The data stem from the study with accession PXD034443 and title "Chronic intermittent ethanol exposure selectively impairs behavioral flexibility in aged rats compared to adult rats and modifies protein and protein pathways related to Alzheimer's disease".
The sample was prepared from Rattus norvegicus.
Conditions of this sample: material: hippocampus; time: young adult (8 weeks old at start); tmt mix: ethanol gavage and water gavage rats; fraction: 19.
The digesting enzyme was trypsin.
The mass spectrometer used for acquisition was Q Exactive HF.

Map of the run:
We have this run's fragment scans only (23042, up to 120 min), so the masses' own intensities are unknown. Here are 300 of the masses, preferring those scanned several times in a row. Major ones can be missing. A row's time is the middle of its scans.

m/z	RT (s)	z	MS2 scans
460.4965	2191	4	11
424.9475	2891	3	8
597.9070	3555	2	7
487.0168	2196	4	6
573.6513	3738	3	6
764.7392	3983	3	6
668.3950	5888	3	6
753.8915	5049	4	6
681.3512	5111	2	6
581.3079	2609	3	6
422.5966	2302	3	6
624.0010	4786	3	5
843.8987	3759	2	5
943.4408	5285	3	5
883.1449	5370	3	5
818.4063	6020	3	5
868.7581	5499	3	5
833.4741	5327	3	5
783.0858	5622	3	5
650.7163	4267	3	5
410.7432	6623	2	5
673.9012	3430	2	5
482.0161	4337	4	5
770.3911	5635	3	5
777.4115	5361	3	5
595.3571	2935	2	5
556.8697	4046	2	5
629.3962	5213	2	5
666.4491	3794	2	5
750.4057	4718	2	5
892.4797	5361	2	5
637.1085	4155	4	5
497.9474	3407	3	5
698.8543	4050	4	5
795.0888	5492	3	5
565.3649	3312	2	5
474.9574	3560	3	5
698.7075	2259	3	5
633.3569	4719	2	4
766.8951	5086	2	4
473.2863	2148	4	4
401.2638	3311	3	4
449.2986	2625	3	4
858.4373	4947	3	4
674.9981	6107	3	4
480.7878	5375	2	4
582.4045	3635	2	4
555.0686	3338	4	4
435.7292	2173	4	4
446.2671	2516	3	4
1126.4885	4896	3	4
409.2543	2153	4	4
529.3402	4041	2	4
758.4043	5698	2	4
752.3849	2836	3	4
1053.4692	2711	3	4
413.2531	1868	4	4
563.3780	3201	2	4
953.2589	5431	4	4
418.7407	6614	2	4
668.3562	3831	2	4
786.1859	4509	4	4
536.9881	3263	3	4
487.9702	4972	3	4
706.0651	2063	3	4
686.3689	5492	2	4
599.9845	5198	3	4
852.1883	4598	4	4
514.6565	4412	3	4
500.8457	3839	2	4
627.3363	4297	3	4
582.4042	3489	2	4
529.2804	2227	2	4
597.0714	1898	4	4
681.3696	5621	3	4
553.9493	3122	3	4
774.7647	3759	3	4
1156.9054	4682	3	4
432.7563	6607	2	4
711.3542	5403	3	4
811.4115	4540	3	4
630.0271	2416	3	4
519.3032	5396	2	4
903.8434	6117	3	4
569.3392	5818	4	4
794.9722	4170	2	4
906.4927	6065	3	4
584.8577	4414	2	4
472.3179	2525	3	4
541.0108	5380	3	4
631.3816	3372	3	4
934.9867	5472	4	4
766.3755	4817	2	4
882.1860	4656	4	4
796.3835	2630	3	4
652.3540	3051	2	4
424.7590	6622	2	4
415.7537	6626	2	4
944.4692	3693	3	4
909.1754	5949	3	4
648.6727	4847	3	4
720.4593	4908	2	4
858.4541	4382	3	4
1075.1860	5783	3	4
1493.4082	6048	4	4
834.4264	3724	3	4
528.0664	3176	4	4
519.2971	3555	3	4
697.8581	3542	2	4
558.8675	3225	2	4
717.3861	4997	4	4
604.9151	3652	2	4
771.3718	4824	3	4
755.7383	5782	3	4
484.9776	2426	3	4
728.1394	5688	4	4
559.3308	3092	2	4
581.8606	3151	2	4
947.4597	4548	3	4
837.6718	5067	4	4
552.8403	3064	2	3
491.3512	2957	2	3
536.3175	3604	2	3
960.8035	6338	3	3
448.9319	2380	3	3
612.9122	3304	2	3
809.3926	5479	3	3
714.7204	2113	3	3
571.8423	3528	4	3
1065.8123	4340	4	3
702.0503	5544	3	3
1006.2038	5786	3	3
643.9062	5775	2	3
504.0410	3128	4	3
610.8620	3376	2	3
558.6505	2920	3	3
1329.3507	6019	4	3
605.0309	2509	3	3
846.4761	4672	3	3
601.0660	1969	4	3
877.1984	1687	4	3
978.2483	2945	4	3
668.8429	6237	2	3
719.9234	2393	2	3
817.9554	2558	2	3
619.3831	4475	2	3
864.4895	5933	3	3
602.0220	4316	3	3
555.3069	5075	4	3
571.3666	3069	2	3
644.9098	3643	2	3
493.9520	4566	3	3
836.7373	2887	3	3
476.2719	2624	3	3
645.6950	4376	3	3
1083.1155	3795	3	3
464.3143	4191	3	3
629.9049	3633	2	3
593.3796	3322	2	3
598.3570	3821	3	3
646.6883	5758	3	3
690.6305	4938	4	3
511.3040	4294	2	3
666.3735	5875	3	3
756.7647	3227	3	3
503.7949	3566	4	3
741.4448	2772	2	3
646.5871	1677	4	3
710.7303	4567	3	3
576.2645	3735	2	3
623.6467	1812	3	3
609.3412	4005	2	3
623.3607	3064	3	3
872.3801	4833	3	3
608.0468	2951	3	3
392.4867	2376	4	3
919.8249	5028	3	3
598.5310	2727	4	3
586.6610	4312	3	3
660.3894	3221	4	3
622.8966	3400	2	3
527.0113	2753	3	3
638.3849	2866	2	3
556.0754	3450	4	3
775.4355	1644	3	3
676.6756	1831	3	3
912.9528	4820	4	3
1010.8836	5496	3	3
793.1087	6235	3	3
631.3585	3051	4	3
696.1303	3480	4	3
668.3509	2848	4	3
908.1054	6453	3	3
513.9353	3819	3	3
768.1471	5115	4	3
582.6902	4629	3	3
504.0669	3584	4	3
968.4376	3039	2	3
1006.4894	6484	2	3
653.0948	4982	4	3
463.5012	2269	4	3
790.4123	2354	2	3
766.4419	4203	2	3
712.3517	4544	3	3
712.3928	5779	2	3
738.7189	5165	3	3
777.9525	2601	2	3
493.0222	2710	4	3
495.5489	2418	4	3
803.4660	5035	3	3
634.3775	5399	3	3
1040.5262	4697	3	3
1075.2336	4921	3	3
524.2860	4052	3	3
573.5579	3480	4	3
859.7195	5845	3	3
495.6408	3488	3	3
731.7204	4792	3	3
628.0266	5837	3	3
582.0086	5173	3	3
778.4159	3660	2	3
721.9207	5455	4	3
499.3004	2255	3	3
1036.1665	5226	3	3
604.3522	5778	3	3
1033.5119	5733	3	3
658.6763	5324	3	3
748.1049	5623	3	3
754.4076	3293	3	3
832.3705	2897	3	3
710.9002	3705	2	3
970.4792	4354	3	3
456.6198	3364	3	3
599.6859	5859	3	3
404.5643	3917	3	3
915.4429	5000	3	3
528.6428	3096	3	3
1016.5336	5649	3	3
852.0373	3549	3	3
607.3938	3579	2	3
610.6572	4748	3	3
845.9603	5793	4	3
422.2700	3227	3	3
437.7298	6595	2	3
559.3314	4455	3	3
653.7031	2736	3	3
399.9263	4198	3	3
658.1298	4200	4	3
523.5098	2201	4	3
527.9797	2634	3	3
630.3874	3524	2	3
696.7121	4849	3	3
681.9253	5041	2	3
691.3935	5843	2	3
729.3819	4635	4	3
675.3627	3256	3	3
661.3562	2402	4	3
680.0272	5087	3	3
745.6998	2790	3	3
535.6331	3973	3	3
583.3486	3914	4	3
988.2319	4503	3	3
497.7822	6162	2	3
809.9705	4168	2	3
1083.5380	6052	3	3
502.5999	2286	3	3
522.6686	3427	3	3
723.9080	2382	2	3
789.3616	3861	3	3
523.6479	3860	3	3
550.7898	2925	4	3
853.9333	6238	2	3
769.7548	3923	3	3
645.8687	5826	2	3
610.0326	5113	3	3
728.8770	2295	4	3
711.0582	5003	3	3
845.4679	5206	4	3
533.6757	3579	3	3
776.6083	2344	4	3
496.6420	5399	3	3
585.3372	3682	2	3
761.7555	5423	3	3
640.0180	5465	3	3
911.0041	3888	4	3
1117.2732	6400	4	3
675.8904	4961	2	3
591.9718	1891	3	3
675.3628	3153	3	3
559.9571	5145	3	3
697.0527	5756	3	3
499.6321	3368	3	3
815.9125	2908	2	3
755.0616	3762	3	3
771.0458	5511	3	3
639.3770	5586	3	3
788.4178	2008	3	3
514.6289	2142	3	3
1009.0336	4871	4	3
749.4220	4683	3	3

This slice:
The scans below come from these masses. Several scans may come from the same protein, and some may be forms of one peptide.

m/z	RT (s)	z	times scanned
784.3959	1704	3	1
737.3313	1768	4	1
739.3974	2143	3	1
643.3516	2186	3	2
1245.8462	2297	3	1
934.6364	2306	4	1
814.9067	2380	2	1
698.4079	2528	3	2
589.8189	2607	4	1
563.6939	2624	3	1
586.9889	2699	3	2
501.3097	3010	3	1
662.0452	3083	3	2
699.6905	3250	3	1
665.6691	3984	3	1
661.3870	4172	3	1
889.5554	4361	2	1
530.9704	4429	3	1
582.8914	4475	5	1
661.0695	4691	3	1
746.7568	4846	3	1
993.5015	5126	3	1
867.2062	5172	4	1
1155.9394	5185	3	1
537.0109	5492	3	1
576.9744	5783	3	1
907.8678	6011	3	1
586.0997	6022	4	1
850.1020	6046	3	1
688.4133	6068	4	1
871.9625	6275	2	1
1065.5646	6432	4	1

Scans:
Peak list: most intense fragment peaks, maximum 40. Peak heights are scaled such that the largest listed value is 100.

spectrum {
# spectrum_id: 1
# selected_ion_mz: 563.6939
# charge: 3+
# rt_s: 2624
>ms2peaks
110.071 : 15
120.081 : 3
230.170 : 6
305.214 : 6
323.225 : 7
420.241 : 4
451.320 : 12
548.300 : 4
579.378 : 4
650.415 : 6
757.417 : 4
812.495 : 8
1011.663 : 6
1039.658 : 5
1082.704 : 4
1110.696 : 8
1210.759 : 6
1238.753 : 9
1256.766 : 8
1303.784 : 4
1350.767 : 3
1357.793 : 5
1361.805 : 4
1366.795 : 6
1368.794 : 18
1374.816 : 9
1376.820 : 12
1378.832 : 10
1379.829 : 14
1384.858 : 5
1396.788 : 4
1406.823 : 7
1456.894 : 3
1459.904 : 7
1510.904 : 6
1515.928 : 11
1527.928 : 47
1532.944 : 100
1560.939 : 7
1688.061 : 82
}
Marked peaks: y1 (451.320); b9 (1238.753); b5-17 (812.495); b8 (1110.696); a7 (1011.663); a9 (1210.759); y3 (650.415); intact tag (305.214); b7 (1039.658); y2 (579.378); a8 (1082.704)
Interpretation: [+304.2071]-LRPTGPLAQK[+304.2071] (prob. 0.45)

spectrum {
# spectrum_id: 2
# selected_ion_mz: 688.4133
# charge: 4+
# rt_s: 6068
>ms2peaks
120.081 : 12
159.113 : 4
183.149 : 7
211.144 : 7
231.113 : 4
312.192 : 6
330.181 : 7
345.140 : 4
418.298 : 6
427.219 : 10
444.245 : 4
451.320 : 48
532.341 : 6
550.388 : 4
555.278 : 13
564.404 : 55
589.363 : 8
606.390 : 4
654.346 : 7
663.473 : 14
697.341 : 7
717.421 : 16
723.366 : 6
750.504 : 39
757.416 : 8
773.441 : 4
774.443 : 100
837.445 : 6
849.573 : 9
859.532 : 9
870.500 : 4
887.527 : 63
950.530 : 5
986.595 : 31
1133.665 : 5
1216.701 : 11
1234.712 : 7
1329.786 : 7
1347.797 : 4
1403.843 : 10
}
Marked peaks: b5 (774.443); b6 (887.527); y2 (564.404); y1 (451.320); y4 (750.504); b7 (986.595); b4 (717.421); y3 (663.473); internal PLTDQ (555.278); imm. F (120.081); b9-18 (1216.701); internal PLTD (427.219); y10 (1403.843); a6 (859.532); y5 (849.573); b5-17 (757.416); b3 (589.363); b10-18 (1329.786); internal PLTDQV (654.346); b9 (1234.712); internal LP (211.144); internal LP-28 (183.149); b1 (418.298); b2 (532.341); internal TLP (312.192); b8 (1133.665); b6-17 (870.500); internal TDQ (345.140); b10 (1347.797)
Interpretation: [+304.2071]-LNGQGLVFTLPLTDQVSVIK[+304.2071] (prob. 0.99)

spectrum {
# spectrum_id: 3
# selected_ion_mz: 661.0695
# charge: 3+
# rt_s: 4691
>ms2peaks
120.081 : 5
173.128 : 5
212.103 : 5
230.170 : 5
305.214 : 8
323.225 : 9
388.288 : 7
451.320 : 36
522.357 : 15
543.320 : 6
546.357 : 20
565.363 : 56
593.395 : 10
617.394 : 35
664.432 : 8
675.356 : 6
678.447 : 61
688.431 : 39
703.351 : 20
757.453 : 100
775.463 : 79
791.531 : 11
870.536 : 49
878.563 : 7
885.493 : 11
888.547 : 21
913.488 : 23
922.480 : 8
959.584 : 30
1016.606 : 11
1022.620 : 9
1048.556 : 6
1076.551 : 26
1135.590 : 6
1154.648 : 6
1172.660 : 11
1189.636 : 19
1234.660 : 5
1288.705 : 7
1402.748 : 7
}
Marked peaks: b6-18 (757.453); b6 (775.463); y3 (678.447); y2 (565.363); b7-18 (870.536); b5 (688.431); y1 (451.320); b4 (617.394); b8 (959.584); b7 (888.547); b3 (546.357); y4 (791.531); b11-18 (1172.660); b9 (1016.606); y7 (1022.620); intact tag (305.214); y5 (878.563)
Interpretation: [+304.2071]-AGLAASIAGSSIINK[+304.2071] (prob. 0.99)

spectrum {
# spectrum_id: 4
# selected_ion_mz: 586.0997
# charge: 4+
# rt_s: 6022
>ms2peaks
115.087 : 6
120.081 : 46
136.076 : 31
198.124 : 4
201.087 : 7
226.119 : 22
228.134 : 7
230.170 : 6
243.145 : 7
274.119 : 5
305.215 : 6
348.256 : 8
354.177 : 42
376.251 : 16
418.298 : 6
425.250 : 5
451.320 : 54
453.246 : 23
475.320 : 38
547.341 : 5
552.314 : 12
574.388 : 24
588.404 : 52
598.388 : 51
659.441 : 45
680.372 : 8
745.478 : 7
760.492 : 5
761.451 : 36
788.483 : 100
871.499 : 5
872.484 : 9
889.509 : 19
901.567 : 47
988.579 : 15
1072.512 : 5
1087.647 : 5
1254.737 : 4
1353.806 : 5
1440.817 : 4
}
Marked peaks: b5 (788.483); y1 (451.320); b3 (588.404); y2 (598.388); b6 (901.567); imm. F (120.081); b4 (659.441); internal PQQ (354.177); b2 (475.320); y3 (761.451); imm. Y (136.076); internal PQQV (453.246); internal PQ (226.119); y4 (889.509); b1 (376.251); y5 (988.579); internal PQQVV (552.314); y4-17 (872.484); a1 (348.256); internal PQQVVQ (680.372); internal AE (201.087); internal QV (228.134); intact tag (305.215); y4-18 (871.499); y6 (1087.647); a5 (760.492); b10 (1353.806); y9 (1440.817); b9 (1254.737); internal PQ-28 (198.124)
Interpretation: [+304.2071]-AVLAELPQQVVQYFK[+304.2071] (prob. 0.99)

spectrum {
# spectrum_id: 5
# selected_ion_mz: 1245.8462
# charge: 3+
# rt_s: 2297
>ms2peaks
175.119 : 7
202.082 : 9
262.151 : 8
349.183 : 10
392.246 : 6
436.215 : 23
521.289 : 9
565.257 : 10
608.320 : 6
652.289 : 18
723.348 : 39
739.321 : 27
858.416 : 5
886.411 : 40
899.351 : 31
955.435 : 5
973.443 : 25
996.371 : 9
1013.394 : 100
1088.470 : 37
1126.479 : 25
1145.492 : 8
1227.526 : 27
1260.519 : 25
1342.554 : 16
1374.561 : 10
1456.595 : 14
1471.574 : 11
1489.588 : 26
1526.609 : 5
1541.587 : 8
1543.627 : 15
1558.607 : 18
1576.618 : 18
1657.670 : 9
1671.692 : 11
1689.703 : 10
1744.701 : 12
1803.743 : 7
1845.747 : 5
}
Marked peaks: y9 (1013.394); b5 (886.411); b4 (723.348); b7 (1088.470); y8 (899.351); y7 (739.321); y11 (1227.526); b11 (1489.588); b9 (1260.519); b6 (973.443); y10 (1126.479); y4 (436.215); b12 (1576.618); b12-18 (1558.607); y6 (652.289); y12 (1342.554); y14 (1543.627); y13 (1456.595); y16 (1744.701); b13-18 (1671.692); b11-18 (1471.574); y3 (349.183); b13 (1689.703); y5 (565.257); b10 (1374.561); y15 (1657.670); b2 (521.289); y9-17 (996.371); internal NS (202.082); y2 (262.151); b8 (1145.492); y1 (175.119); b14 (1803.743); b3 (608.320); b1 (392.246); a5 (858.416); b6-18 (955.435); y17 (1845.747); y14-17 (1526.609)
Interpretation: [+304.2071]-SESDYSDGDNDSINSTSNSNDTINC[+57.0215]SSESSSR (prob. 0.99)

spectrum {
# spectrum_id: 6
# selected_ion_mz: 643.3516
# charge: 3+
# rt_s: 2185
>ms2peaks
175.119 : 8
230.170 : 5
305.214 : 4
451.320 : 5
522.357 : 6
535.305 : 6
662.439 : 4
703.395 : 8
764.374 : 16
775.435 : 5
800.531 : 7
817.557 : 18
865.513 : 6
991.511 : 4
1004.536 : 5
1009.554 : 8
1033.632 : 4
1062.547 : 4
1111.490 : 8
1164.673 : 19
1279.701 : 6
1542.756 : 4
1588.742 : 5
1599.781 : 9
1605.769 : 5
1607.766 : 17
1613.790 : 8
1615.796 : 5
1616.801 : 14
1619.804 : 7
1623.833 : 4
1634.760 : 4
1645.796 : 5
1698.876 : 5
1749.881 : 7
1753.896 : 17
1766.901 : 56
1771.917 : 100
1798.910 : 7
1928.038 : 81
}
Marked peaks: p (1928.038); y7 (1164.673); y4 (817.557); b4 (764.374); b7 (1111.490); y1 (175.119); y4-17 (800.531); y8 (1279.701); y6 (1033.632); intact tag (305.214)
Interpretation: [+304.2071]-SQEDMSEPLK[+304.2071]R (prob. 0.99)

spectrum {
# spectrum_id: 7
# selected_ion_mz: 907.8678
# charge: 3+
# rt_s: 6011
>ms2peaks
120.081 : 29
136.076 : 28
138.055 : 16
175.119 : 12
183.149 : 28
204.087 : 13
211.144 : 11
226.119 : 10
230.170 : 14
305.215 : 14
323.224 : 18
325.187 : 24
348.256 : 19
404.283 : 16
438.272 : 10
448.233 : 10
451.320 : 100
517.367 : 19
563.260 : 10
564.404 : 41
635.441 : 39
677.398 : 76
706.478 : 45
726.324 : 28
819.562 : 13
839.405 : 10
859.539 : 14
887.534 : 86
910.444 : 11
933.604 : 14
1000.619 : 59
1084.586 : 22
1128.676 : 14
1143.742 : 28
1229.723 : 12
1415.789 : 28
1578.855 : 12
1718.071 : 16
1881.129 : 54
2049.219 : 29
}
Marked peaks: y1 (451.320); b5 (887.534); b3 (677.398); b6 (1000.619); y4 (706.478); y2 (564.404); y3 (635.441); imm. Y (136.076); y8 (1143.742); internal PI-28 (183.149); b10 (1415.789); internal PIN (325.187); b2 (517.367); b1 (404.283); y6 (933.604); intact tag (305.215); a5 (859.539); b7 (1128.676); y5 (819.562); b11 (1578.855); b8 (1229.723); internal PI (211.144); internal PINL (438.272)
Interpretation: [+304.2071]-VLC[+57.0215]PIIQTADYPINLAAIK[+304.2071] (prob. 0.99)

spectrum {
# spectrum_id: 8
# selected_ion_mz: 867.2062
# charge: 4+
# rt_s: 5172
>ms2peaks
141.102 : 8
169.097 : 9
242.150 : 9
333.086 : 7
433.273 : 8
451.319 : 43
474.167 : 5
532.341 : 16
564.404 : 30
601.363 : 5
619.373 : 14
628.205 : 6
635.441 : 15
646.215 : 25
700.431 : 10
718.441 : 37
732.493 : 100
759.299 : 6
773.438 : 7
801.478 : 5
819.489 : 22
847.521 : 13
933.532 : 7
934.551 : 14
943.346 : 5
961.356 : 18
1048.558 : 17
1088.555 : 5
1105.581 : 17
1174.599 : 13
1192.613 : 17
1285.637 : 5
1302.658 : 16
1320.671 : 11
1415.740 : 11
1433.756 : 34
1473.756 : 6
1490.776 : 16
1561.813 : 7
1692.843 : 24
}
Marked peaks: y4 (732.493); y1 (451.319); b4 (718.441); b11 (1433.756); y2 (564.404); internal PSEC[+57.0215]GD (646.215); y13 (1692.843); b5 (819.489); b9 (1192.613); b8 (1105.581); b7 (1048.558); b12 (1490.776); b10-18 (1302.658); b2 (532.341); y3 (635.441); b3 (619.373); y6 (934.551); y5 (847.521); b9-18 (1174.599); b10 (1320.671); b11-18 (1415.740); b4-18 (700.431); internal QL (242.150); internal PA (169.097); b1 (433.273); internal PA-28 (141.102); b6 (933.532); b13 (1561.813); internal C[+57.0215]GD (333.086); b12-17 (1473.756); internal PSEC[+57.0215] (474.167); b3-18 (601.363); b8-17 (1088.555); b5-18 (801.478)
Interpretation: [+304.2071]-QVSVTNDGSQLGALVPSEC[+57.0215]GDLSDPALK[+304.2071] (prob. 0.99)

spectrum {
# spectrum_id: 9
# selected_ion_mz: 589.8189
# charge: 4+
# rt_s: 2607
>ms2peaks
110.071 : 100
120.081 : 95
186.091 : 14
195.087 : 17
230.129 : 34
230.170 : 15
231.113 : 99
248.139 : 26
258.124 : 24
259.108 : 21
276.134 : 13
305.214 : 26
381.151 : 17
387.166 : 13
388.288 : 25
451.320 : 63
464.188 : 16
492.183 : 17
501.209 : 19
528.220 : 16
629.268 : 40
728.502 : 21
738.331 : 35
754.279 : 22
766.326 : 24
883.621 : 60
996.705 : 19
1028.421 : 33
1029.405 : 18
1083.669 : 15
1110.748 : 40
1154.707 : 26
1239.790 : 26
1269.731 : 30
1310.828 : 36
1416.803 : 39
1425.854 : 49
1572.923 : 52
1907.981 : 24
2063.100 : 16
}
Marked peaks: none
Interpretation: no confident match

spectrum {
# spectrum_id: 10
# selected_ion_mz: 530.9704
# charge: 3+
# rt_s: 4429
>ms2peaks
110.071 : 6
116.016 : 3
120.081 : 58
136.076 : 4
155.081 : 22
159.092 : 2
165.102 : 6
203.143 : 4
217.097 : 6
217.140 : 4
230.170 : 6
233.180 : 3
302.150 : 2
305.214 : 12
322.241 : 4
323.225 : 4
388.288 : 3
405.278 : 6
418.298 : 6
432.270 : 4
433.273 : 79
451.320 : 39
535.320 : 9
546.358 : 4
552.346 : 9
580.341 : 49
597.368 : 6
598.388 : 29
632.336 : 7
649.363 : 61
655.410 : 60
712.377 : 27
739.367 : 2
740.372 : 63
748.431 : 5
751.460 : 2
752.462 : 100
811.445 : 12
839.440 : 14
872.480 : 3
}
Marked peaks: y4 (752.462); b1 (433.273); b3 (740.372); y3 (655.410); imm. F (120.081); b2 (580.341); y1 (451.320); y2 (598.388); a3 (712.377); internal PG (155.081); b4 (839.440); a4 (811.445); intact tag (305.214); a2 (552.346); a1 (405.278); internal PGF (302.150)
Interpretation: [+304.2071]-QFC[+57.0215]VPGFK[+304.2071] (prob. 0.99)

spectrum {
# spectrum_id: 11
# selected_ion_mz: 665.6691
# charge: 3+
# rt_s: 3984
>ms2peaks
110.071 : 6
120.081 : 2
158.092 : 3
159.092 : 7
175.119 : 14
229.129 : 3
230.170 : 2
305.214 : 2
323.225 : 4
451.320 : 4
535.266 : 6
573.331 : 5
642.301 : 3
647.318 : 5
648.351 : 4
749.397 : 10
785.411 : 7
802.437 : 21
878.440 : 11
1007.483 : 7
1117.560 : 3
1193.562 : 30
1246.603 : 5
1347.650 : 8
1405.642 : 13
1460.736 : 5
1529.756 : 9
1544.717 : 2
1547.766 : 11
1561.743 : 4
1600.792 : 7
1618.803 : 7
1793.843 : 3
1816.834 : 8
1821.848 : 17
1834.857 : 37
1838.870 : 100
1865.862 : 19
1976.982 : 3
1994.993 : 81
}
Marked peaks: p (1994.993); y10 (1193.562); b4 (802.437); y1 (175.119); y12 (1405.642); b10 (1547.766); y8 (878.440); y7 (749.397); b10-18 (1529.756); b8 (1347.650); b4-17 (785.411); b11 (1618.803); y9 (1007.483); b11-18 (1600.792); imm. W (159.092); y5 (535.266); b9 (1460.736); b2-17 (573.331); b7 (1246.603); y13 (1561.743); y6 (648.351); y1-17 (158.092); y2-17 (229.129); b6 (1117.560); y13-17 (1544.717); intact tag (305.214)
Interpretation: [+304.2071]-ERPDWEETLSAMAR (prob. 0.99)

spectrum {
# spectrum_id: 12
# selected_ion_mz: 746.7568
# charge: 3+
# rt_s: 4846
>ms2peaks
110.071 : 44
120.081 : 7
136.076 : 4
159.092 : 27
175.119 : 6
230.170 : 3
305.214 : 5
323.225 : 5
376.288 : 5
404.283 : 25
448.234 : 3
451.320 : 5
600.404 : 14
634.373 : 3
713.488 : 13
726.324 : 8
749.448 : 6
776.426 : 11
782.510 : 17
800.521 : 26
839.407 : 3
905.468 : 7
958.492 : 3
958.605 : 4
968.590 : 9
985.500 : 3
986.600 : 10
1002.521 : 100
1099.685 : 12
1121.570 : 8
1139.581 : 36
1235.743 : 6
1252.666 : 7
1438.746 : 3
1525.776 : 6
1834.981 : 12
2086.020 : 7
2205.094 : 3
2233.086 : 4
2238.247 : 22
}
Marked peaks: y9 (1002.521); imm. H (110.071); y10 (1139.581); imm. W (159.092); b5 (800.521); b1 (404.283); p (2238.247); b5-18 (782.510); b3 (600.404); b4 (713.488); y16 (1834.981); b7 (1099.685); y7 (776.426); b6 (986.600); b6-18 (968.590); y10-18 (1121.570); y11 (1252.666); y8 (905.468); y1 (175.119); y13 (1525.776); intact tag (305.214); a1 (376.288); a6 (958.605); y12 (1438.746); y9-17 (985.500)
Interpretation: [+304.2071]-VPVLSWIHPESQATITR (prob. 0.99)

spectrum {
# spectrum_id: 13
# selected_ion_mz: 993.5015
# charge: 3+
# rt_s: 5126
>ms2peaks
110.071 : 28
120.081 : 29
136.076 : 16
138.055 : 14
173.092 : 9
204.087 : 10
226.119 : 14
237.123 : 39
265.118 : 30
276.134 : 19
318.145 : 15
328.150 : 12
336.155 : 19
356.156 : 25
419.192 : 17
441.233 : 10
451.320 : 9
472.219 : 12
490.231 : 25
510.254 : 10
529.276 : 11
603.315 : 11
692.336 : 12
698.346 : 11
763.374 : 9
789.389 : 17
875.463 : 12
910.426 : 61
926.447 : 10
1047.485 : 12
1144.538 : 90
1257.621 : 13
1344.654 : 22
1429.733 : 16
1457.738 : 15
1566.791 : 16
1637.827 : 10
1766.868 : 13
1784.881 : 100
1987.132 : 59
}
Marked peaks: y16 (1784.881); y10 (1144.538); y8 (910.426); a2 (237.123); b2 (265.118); imm. F (120.081); imm. H (110.071); y3 (356.156); b5-18 (490.231); y12 (1344.654); b3 (336.155); internal GAF (276.134); b4-18 (419.192); imm. Y (136.076); y13 (1457.738); b3-18 (318.145); y4-18^2 (226.119); y16-18 (1766.868); y11 (1257.621); internal PDTQIH (692.336); y9 (1047.485); internal PTE (328.150); y6 (698.346); b6-18 (603.315); internal LPTE (441.233); internal AT (173.092)
Interpretation: TYATALGQGAFLPTELSLPHPDTQIHAE (prob. 0.90)

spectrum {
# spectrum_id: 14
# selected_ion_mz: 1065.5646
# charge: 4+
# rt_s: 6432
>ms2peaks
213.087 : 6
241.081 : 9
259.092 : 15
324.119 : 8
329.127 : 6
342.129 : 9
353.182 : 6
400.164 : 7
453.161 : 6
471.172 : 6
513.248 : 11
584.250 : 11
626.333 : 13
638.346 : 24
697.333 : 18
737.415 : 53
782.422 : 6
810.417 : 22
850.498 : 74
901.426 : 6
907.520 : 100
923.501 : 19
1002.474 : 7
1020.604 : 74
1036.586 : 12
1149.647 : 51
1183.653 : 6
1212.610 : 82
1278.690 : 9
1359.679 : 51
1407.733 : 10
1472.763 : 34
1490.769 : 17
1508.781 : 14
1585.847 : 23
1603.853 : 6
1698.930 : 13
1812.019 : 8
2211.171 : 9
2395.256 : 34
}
Marked peaks: b6 (907.520); y10 (1212.610); b7 (1020.604); b5 (850.498); b4 (737.415); b8 (1149.647); y11 (1359.679); y21 (2395.256); y12 (1472.763); b3 (638.346); y13 (1585.847); b11-18 (1490.769); internal EE (259.092); b11 (1508.781); internal PAC[+57.0215]ALL (626.333); y14 (1698.930); internal PAC[+57.0215]AL (513.248); internal PSPAC[+57.0215]A (584.250); b10 (1407.733); b9 (1278.690); y19 (2211.171); internal EE-18 (241.081); y15 (1812.019); internal PAC[+57.0215]A (400.164); y8 (1002.474); y7 (901.426); internal PAC[+57.0215] (329.127); b12-18 (1603.853); internal PSPA (353.182)
Interpretation: [+304.2071]-FADVLGLEEETLGSVPSPAC[+57.0215]ALLLLFPLTAQHENFR (prob. 0.99)

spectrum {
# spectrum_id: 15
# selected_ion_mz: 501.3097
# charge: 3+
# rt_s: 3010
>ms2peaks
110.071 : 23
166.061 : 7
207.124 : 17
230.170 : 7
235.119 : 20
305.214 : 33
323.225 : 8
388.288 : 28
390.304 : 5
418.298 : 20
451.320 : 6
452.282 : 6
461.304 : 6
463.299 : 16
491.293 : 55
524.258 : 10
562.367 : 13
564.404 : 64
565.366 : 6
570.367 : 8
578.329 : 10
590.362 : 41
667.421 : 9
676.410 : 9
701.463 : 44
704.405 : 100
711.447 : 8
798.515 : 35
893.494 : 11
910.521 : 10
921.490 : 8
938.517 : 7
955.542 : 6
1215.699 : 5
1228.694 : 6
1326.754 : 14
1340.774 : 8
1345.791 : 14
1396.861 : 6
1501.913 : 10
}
Marked peaks: b3 (704.405); y2 (564.404); b1 (491.293); y3 (701.463); b2 (590.362); y4 (798.515); intact tag (305.214); imm. H (110.071); internal PH (235.119); internal PH-28 (207.124); a1 (463.299); a2 (562.367); a5 (910.521); p (1501.913); internal PHK[+304.2071] (667.421); a3 (676.410); internal HK[+304.2071] (570.367); b5-17 (921.490); b5 (938.517)
Interpretation: [+304.2071]-WVNPHK[+304.2071]L (prob. 0.99)

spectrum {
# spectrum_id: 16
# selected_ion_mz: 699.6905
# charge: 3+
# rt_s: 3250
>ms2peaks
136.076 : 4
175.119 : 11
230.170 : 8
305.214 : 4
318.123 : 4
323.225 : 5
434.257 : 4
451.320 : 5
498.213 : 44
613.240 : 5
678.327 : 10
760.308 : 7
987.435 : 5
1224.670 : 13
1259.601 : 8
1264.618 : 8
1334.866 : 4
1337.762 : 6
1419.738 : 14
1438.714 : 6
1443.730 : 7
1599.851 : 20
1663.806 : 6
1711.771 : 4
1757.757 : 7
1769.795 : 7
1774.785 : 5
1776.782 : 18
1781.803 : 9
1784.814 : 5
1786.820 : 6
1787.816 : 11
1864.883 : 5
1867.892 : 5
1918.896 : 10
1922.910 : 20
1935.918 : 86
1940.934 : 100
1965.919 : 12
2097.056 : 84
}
Marked peaks: p (2097.056); y3 (498.213); b8 (1599.851); y8 (1419.738); b5 (1224.670); y1 (175.119); b3 (678.327); y5 (760.308); b6 (1337.762); y10 (1663.806); y4 (613.240); y7 (987.435); intact tag (305.214); y2-17 (318.123); b1 (434.257); imm. Y (136.076)
Interpretation: [+304.2071]-EEDK[+304.2071]NIFDYC[+57.0215]R (prob. 0.99)

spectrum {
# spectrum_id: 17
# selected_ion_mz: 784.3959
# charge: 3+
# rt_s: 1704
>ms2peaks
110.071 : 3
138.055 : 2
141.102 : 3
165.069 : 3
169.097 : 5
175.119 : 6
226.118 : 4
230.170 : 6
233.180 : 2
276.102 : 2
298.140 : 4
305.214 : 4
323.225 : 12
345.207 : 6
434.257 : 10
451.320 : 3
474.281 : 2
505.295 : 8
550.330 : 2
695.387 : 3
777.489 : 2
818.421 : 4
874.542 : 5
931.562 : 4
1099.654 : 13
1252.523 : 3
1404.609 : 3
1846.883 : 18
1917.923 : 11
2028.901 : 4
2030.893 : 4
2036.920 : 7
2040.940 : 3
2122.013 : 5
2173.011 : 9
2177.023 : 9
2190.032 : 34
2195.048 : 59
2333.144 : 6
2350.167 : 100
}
Marked peaks: y14 (1846.883); y8 (1099.654); y15 (1917.923); b1 (434.257); b2 (505.295); y1 (175.119); y5 (874.542); b5 (818.421); intact tag (305.214); internal PAG (226.118); y6 (931.562); b8 (1252.523); y8^2 (550.330); y4 (777.489)
Interpretation: [+304.2071]-EAPSEC[+57.0215]NC[+57.0215]PAGPP[+15.9949]GK[+304.2071]R (prob. 0.75)

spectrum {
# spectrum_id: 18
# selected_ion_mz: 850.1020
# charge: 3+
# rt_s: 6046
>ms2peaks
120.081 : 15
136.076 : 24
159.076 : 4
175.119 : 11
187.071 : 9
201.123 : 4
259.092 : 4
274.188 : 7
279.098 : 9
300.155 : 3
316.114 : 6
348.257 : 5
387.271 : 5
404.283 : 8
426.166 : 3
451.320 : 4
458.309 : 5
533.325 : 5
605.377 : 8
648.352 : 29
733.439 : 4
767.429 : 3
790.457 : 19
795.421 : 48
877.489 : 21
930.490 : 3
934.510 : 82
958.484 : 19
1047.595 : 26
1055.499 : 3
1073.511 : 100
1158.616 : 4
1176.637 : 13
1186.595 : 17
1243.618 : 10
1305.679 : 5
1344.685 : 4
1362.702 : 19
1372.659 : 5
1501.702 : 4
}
Marked peaks: b6 (1073.511); y9 (934.510); b4 (795.421); b3 (648.352); y10 (1047.595); imm. Y (136.076); y8 (877.489); y7 (790.457); y13 (1362.702); b5 (958.484); b7 (1186.595); imm. F (120.081); y11 (1176.637); y1 (175.119); b8 (1243.618); internal YD (279.098); internal GE (187.071); b1 (404.283); y5 (605.377); y2 (274.188); internal GEE (316.114); b2 (533.325); y4 (458.309); y12 (1305.679); y3 (387.271); b9 (1372.659); y6 (733.439); y13-18 (1344.685); b10 (1501.702); internal EE (259.092); internal GE-28 (159.076); b6-18 (1055.499); a4 (767.429); internal DFY (426.166); a5 (930.490); internal IGE (300.155)
Interpretation: [+304.2071]-VEDFYDIGEELGSGQFAIVR (prob. 0.99)

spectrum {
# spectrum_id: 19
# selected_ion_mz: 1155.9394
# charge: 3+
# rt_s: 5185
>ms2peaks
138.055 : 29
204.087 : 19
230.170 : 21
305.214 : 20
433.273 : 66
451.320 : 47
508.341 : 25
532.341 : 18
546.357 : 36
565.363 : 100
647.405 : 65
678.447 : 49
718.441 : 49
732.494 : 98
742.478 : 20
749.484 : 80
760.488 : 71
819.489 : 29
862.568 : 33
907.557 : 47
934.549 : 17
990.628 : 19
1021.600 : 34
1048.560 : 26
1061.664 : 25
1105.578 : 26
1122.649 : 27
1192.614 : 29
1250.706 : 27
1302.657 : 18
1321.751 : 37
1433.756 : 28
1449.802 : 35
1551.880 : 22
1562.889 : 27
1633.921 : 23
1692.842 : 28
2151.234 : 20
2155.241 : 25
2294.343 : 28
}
The same neutral mass as scan 8, in a different charge state and at about the same time. Shared peaks include scan 8's b7, b8, b9, b11, y1, y4, y6 and y13.
Marked peaks: y4 (732.494); b1 (433.273); b4 (718.441); y1 (451.320); b5 (819.489); b9 (1192.614); y13 (1692.842); b11 (1433.756); b8 (1105.578); b7 (1048.560); intact tag (305.214); b10-18 (1302.657); b2 (532.341); y6 (934.549)
Interpretation: [+304.2071]-QVSVTNDGSQLGALVPSEC[+57.0215]GDLSDPALK[+304.2071] (prob. 0.90)

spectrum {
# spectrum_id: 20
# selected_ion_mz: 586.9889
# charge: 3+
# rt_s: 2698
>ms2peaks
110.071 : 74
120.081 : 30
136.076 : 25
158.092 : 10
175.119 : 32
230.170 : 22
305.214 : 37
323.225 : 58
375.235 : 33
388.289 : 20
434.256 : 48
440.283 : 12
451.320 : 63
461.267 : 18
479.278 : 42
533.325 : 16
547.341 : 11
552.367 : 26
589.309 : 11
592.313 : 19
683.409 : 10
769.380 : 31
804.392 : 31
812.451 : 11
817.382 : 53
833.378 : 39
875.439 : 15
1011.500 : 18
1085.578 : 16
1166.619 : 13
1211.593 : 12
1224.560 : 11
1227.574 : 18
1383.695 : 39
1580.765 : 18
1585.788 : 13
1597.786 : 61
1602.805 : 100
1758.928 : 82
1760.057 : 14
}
Marked peaks: none
Interpretation: not identified

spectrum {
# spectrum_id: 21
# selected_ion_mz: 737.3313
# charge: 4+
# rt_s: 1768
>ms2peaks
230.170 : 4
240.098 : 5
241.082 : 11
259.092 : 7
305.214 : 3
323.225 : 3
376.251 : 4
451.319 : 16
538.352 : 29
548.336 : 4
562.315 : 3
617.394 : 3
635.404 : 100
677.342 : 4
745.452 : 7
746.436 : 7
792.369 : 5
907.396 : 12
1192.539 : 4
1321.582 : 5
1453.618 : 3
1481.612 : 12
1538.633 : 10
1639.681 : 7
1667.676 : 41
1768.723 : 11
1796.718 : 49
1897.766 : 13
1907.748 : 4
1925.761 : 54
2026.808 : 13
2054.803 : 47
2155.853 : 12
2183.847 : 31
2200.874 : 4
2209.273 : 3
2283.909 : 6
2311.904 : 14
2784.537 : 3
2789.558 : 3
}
Marked peaks: y3 (635.404); b14 (1925.761); b13 (1796.718); b15 (2054.803); b12 (1667.676); b16 (2183.847); y2 (538.352); y1 (451.319); b17 (2311.904); a15 (2026.808); a14 (1897.766); a16 (2155.853); b6 (907.396); b10 (1481.612); internal EE-18 (241.082); a13 (1768.723); b11 (1538.633); internal EE (259.092); a12 (1639.681); y4-18 (745.452); y4-17 (746.436); a17 (2283.909); b9 (1321.582); b5 (792.369); b4 (677.342); b8 (1192.539); b14-18 (1907.748); b1 (376.251); intact tag (305.214); b3 (562.315); y3-18 (617.394); a10 (1453.618)
Interpretation: [+304.2071]-AGEDDDEREC[+57.0215]GEEEEEQPSK[+304.2071] (prob. 0.99)

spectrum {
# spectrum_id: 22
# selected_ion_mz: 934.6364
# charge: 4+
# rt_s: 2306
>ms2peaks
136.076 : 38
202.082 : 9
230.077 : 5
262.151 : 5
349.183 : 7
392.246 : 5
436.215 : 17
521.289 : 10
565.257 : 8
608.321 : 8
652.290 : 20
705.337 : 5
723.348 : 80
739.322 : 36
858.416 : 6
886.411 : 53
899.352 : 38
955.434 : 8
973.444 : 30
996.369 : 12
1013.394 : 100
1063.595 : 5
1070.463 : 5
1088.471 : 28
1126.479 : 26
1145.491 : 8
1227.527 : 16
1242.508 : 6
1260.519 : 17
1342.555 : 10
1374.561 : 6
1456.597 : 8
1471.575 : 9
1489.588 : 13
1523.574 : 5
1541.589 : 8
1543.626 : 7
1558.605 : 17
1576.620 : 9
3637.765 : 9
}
Same neutral mass as scan 5, at another charge and at about the same time. Shared peaks include that scan's y7, y8, y9, y10, y11, y12, y13 and y14.
Marked peaks: y9 (1013.394); b4 (723.348); b5 (886.411); imm. Y (136.076); y8 (899.352); y7 (739.322); b6 (973.444); b7 (1088.471); y10 (1126.479); y6 (652.290); b12-18 (1558.605); y4 (436.215); b9 (1260.519); y11 (1227.527); b11 (1489.588); y9-17 (996.369); b2 (521.289); y12 (1342.555); b12 (1576.620); b11-18 (1471.575); internal NS (202.082); y5 (565.257); b3 (608.321); b6-18 (955.434); b8 (1145.491); y13 (1456.597); y14 (1543.626); y3 (349.183); a5 (858.416); b10 (1374.561); b9-18 (1242.508); b4-18 (705.337); y2 (262.151); b1 (392.246); internal DN (230.077); b7-18 (1070.463)
Interpretation: [+304.2071]-SESDYSDGDNDSINSTSNSNDTINC[+57.0215]SSESSSR (prob. 0.99)

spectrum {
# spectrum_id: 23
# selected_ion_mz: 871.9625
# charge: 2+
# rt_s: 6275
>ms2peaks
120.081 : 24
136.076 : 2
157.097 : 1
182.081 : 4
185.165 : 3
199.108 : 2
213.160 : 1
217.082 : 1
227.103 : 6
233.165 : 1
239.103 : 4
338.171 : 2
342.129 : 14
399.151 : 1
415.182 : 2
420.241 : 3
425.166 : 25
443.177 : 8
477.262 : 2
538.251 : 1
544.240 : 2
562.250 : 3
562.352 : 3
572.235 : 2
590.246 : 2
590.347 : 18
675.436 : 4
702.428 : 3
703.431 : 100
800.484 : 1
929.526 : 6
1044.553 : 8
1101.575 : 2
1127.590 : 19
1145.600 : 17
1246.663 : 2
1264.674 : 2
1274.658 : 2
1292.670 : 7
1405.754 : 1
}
Marked peaks: b4 (703.431); imm. F (120.081); b8-18 (1127.590); b3 (590.347); b8 (1145.600); internal PED (342.129); b7 (1044.553); internal PEDT (443.177); b9 (1292.670); b6 (929.526); internal PE (227.103); a4 (675.436); y2 (239.103); y1 (182.081); a3 (562.352); b1 (420.241); internal IV-28 (185.165); b9-18 (1274.658); a9 (1264.674); internal PEDTF (590.246); imm. Y (136.076); y3 (338.171); internal PE-28 (199.108); b2 (477.262); internal VG (157.097); b5 (800.484); internal IV (213.160); internal DT (217.082); b10 (1405.754)
Interpretation: [+304.2071]-DGLLPEDTFIVGY (prob. 0.99)

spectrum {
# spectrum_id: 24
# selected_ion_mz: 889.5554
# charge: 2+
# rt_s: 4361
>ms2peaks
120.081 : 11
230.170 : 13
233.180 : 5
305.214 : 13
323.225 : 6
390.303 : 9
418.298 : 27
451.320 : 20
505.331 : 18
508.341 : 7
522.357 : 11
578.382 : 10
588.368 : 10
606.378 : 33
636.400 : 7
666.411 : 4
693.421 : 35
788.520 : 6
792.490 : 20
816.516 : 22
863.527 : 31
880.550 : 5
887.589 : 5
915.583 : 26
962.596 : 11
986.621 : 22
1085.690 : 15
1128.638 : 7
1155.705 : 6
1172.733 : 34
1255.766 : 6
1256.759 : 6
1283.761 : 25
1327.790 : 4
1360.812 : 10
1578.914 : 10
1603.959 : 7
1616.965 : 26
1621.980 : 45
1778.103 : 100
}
Marked peaks: p (1778.103); y4 (693.421); y9 (1172.733); b3 (606.378); y6 (863.527); b1 (418.298); b6 (915.583); b5 (816.516); b7 (986.621); y1 (451.320); y5 (792.490); b2 (505.331); b8 (1085.690); intact tag (305.214); y7 (962.596); y2 (522.357); b3-18 (588.368); a3 (578.382); y11 (1360.812); a1 (390.303); y3 (636.400); y9-17 (1155.705); b10 (1256.759); a5 (788.520); y10-18 (1255.766); p-18^2 (880.550); a6 (887.589); b11 (1327.790)
Interpretation: [+304.2071]-LSTPLVAVGNAK[+304.2071] (prob. 0.99)

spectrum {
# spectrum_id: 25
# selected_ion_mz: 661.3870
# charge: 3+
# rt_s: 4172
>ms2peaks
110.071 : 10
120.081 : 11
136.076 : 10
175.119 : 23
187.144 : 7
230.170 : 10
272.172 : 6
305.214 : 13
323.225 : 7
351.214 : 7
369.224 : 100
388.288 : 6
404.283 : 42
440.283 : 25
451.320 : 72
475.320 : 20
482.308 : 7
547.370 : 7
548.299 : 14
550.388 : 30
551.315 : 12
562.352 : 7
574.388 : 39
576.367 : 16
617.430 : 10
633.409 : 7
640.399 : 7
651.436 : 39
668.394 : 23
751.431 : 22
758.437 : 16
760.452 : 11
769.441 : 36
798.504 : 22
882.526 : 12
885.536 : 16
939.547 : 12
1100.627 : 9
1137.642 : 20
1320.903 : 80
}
Marked peaks: y1 (451.320); y3 (651.436); b4 (769.441); y2 (550.388); a1 (440.283); b3 (668.394); b4-18 (751.431); y4 (798.504); y5 (885.536); intact tag (305.214); b2-18 (551.315); b6 (939.547); b5 (882.526); imm. F (120.081); imm. Y (136.076); y8 (1100.627); a3 (640.399)
Interpretation: [+304.2071]-YTVTLGGTSFTVK[+304.2071] (prob. 0.99)

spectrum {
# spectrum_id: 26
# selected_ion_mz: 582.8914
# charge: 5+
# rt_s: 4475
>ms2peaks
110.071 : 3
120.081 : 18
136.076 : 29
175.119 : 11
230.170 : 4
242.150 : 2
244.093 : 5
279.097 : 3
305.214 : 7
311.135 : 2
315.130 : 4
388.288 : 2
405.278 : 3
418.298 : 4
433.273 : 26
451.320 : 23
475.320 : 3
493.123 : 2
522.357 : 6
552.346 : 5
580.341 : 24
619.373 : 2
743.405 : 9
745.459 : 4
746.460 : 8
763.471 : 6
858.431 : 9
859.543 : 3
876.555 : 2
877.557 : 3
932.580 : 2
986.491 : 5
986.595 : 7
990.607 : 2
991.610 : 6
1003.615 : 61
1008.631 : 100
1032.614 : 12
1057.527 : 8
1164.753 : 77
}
Marked peaks: none
Interpretation: unidentified

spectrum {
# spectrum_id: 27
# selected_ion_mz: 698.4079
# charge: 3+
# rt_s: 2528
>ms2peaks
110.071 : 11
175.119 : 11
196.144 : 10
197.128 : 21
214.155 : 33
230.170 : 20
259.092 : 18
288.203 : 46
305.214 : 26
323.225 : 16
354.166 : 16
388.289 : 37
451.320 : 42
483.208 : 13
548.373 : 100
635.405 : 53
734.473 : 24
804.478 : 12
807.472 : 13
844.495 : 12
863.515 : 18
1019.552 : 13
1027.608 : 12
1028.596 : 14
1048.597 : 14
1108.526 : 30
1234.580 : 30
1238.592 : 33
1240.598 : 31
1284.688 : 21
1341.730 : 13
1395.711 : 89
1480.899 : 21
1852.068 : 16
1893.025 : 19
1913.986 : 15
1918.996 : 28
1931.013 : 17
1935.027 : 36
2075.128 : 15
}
Marked peaks: y2 (548.373); y3 (635.405); y1 (451.320); a2 (214.155); intact tag (305.214); y4 (734.473); y8 (1480.899); y5 (863.515); b3-17 (354.166); y11 (1852.068); y7 (1048.597); b6-17 (1028.596); b4-17 (483.208); b9-18 (1341.730); internal EELK[+304.2071] (804.478); b6-18 (1027.608)
Interpretation: QIEELK[+304.2071]GQEVSPK[+304.2071] (prob. 0.99)

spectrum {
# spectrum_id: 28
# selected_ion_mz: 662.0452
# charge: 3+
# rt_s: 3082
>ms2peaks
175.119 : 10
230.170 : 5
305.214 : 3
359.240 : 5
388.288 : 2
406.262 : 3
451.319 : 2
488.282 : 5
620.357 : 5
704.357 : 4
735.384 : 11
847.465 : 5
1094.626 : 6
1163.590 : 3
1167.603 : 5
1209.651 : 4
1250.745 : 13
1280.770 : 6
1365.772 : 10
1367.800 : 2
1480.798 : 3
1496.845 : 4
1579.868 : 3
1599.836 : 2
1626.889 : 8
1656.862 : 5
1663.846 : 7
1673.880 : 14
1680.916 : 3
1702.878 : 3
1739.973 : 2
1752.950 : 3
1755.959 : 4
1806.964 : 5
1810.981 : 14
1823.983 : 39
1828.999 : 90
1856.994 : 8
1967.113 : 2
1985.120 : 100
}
Marked peaks: b4 (735.384); y1 (175.119); b6 (1280.770); b3 (620.357); y4 (488.282); y3 (359.240); b8 (1496.845); y6 (704.357); intact tag (305.214); b1 (406.262); b7 (1367.800)
Interpretation: [+304.2071]-TVDDLK[+304.2071]SEELAR (prob. 0.90)

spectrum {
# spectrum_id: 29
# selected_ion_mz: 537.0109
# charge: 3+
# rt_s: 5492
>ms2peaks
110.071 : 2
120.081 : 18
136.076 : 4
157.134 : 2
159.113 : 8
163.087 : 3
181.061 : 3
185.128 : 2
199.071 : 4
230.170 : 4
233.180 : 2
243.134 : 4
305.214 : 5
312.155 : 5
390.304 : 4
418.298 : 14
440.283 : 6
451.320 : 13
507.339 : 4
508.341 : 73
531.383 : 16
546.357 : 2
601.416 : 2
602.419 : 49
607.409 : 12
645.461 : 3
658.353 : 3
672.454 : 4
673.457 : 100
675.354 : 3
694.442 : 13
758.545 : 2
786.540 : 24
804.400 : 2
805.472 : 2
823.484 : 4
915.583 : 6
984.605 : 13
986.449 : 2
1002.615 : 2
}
Marked peaks: b4 (673.457); y2 (508.341); b3 (602.419); b5 (786.540); b2 (531.383); b1 (418.298); b7-18 (984.605); y4 (694.442); y1 (451.320); y3 (607.409); b6 (915.583); intact tag (305.214); internal LE (243.134); a1 (390.304); y5 (823.484); a4 (645.461); b7 (1002.615); y5-18 (805.472); internal LA (185.128); internal LA-28 (157.134); a5 (758.545)
Interpretation: [+304.2071]-ILAALESVGK[+304.2071] (prob. 0.99)

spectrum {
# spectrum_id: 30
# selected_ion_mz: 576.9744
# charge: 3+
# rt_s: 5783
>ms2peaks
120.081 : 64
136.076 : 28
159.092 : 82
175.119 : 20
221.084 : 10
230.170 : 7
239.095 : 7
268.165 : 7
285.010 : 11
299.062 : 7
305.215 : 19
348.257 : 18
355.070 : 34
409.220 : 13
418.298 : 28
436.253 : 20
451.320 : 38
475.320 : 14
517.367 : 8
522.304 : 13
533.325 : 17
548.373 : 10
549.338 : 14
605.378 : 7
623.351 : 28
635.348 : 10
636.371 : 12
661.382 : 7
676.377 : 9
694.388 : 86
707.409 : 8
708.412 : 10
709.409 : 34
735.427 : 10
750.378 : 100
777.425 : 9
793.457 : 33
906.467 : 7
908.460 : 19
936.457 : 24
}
Marked peaks: b4 (750.378); y6 (694.388); imm. W (159.092); imm. F (120.081); y7 (793.457); b1 (418.298); y5 (623.351); b5 (936.457); y1 (175.119); intact tag (305.215); a5 (908.460); b2 (475.320); y3 (409.220); y4 (522.304); b3 (635.348); y6-18 (676.377)
Interpretation: [+304.2071]-LGC[+57.0215]DWVATIFSR (prob. 0.99)

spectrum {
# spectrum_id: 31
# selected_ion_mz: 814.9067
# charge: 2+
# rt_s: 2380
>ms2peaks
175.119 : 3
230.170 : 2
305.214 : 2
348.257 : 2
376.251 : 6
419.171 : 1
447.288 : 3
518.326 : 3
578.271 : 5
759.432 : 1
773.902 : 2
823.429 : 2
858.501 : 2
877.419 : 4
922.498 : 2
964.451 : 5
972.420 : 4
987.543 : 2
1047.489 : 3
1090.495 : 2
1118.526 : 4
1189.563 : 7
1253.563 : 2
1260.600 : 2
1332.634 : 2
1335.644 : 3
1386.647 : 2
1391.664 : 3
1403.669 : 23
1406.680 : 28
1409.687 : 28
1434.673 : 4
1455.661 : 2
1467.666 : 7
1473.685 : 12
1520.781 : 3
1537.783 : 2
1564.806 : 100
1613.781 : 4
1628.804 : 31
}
Marked peaks: p (1628.804); y12-64 (1189.563); b1 (376.251); y5 (578.271); y9 (964.451); y8 (877.419); y11-64 (1118.526); y10-64 (1047.489); b2 (447.288); y1 (175.119); b3 (518.326); b8-64 (987.543); a1 (348.257); intact tag (305.214); b7 (922.498); y12 (1253.563); b7-64 (858.501); b6 (823.429); y3-17 (419.171); b6-64 (759.432)
Interpretation: [+304.2071]-AAAM[+15.9949]SAVEAATC[+57.0215]R (prob. 0.90)

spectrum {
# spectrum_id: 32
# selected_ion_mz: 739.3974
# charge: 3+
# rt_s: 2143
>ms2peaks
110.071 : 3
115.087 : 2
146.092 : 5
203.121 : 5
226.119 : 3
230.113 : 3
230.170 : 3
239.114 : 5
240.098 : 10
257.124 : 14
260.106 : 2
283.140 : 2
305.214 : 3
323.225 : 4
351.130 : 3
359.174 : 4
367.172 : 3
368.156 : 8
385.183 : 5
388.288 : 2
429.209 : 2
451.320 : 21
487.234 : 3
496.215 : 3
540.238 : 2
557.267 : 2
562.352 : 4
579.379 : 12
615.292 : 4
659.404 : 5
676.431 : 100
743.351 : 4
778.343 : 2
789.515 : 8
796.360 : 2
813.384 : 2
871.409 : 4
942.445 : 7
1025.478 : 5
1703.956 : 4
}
Marked peaks: y3 (676.431); y1 (451.320); internal QQ (257.124); y2 (579.379); y4 (789.515); b8 (942.445); internal QQQ (385.183); b9-18 (1025.478); a2 (203.121); y3-17 (659.404); b3 (359.174); b5 (615.292); y2-17 (562.352); b6 (743.351); b7 (871.409); b4 (487.234); intact tag (305.214); internal PQ (226.119); internal TQ (230.113); internal QQAT (429.209); internal MQ (260.106)
Interpretation: VMQQQQQATQQQLPQK[+304.2071] (prob. 0.99)

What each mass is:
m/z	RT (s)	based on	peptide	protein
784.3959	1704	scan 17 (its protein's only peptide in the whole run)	[+304.2071]-EAPSEC[+57.0215]NC[+57.0215]PAGPP[+15.9949]GK[+304.2071]R (uncertain)	Col25a1, if the peptide is right (rests on one peptide)
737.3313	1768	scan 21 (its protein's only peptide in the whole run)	[+304.2071]-AGEDDDEREC[+57.0215]GEEEEEQPSK[+304.2071]	Sart3 (rests on one peptide)
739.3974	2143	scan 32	VMQQQQQATQQQLPQK[+304.2071]	Sf3a1
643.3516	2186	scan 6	[+304.2071]-SQEDMSEPLK[+304.2071]R	Clasp2
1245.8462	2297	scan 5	[+304.2071]-SESDYSDGDNDSINSTSNSNDTINC[+57.0215]SSESSSR	Iqsec1
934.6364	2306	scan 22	[+304.2071]-SESDYSDGDNDSINSTSNSNDTINC[+57.0215]SSESSSR	Iqsec1
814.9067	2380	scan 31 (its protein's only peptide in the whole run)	[+304.2071]-AAAM[+15.9949]SAVEAATC[+57.0215]R	Pycr3 (rests on one peptide)
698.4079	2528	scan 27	QIEELK[+304.2071]GQEVSPK[+304.2071]	Uchl1
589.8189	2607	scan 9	unassigned	-
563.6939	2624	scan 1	[+304.2071]-LRPTGPLAQK[+304.2071] (only a guess)	Ubash3b, if the peptide is right
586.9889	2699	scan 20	unassigned	-
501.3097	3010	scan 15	[+304.2071]-WVNPHK[+304.2071]L	G6pdx
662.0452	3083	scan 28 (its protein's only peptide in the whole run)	[+304.2071]-TVDDLK[+304.2071]SEELAR	Shroom2 (rests on one peptide)
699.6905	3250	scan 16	[+304.2071]-EEDK[+304.2071]NIFDYC[+57.0215]R	Acbd6
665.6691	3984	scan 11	[+304.2071]-ERPDWEETLSAMAR	Arhgap32
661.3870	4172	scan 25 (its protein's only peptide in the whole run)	[+304.2071]-YTVTLGGTSFTVK[+304.2071]	Fam210a (rests on one peptide)
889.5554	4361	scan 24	[+304.2071]-LSTPLVAVGNAK[+304.2071]	Clasp2
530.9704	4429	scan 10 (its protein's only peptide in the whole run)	[+304.2071]-QFC[+57.0215]VPGFK[+304.2071]	Slc44a2 (rests on one peptide)
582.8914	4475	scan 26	unassigned	-
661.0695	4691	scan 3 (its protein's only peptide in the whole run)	[+304.2071]-AGLAASIAGSSIINK[+304.2071]	Dgkh (rests on one peptide)
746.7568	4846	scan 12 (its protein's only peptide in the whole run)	[+304.2071]-VPVLSWIHPESQATITR	Mtmr1 (rests on one peptide)
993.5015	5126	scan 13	TYATALGQGAFLPTELSLPHPDTQIHAE	Arhgap32
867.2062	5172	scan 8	[+304.2071]-QVSVTNDGSQLGALVPSEC[+57.0215]GDLSDPALK[+304.2071]	Iqsec1
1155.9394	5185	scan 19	[+304.2071]-QVSVTNDGSQLGALVPSEC[+57.0215]GDLSDPALK[+304.2071]	Iqsec1
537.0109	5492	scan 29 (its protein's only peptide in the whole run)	[+304.2071]-ILAALESVGK[+304.2071]	Plcb4 (rests on one peptide)
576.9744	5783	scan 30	[+304.2071]-LGC[+57.0215]DWVATIFSR	Ubash3b
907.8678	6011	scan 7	[+304.2071]-VLC[+57.0215]PIIQTADYPINLAAIK[+304.2071]	Clasp2
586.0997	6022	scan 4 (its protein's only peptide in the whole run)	[+304.2071]-AVLAELPQQVVQYFK[+304.2071]	Cpne2 (rests on one peptide)
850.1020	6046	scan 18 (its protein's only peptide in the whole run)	[+304.2071]-VEDFYDIGEELGSGQFAIVR	Dapk2 (rests on one peptide)
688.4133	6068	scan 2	[+304.2071]-LNGQGLVFTLPLTDQVSVIK[+304.2071]	Sf3a1
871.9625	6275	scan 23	[+304.2071]-DGLLPEDTFIVGY	G6pdx
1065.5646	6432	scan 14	[+304.2071]-FADVLGLEEETLGSVPSPAC[+57.0215]ALLLLFPLTAQHENFR	Uchl1

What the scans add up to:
- Scans 2 and 32: 2 peptides of Splicing factor 3A subunit 1 (Sf3a1, D3ZQM0). These scans cover residues 116-131 and 720-739 of its 791 residues.
- Scans 5, 8, 19 and 22: 2 peptides of IQ motif and SEC7 domain-containing protein 1 (Iqsec1, A0A0G2JUG7). These scans cover residues 196-223 and 460-491 of its 962 residues.
- Scans 6, 7 and 24: 3 peptides of CLIP-associating protein 2 (Clasp2, Q99JD4). These scans cover residues 435-446, 947-957 and 1174-1192 of its 1286 residues.
- Scans 11 and 13: 2 peptides of Rho GTPase activating protein 32 (Arhgap32, A0ABK0LN08). These scans cover residues 75-88 and 2085-2112 of its 2112 residues.
- Scans 14 and 27: 2 peptides of Ubiquitin carboxyl-terminal hydrolase isozyme L1 (Uchl1, Q00981). These scans cover residues 28-63 and 66-78 of its 223 residues.
- Scans 15 and 23: 2 peptides of Glucose-6-phosphate 1-dehydrogenase (G6pdx, P05370). These scans cover residues 58-70 and 509-515 of its 515 residues.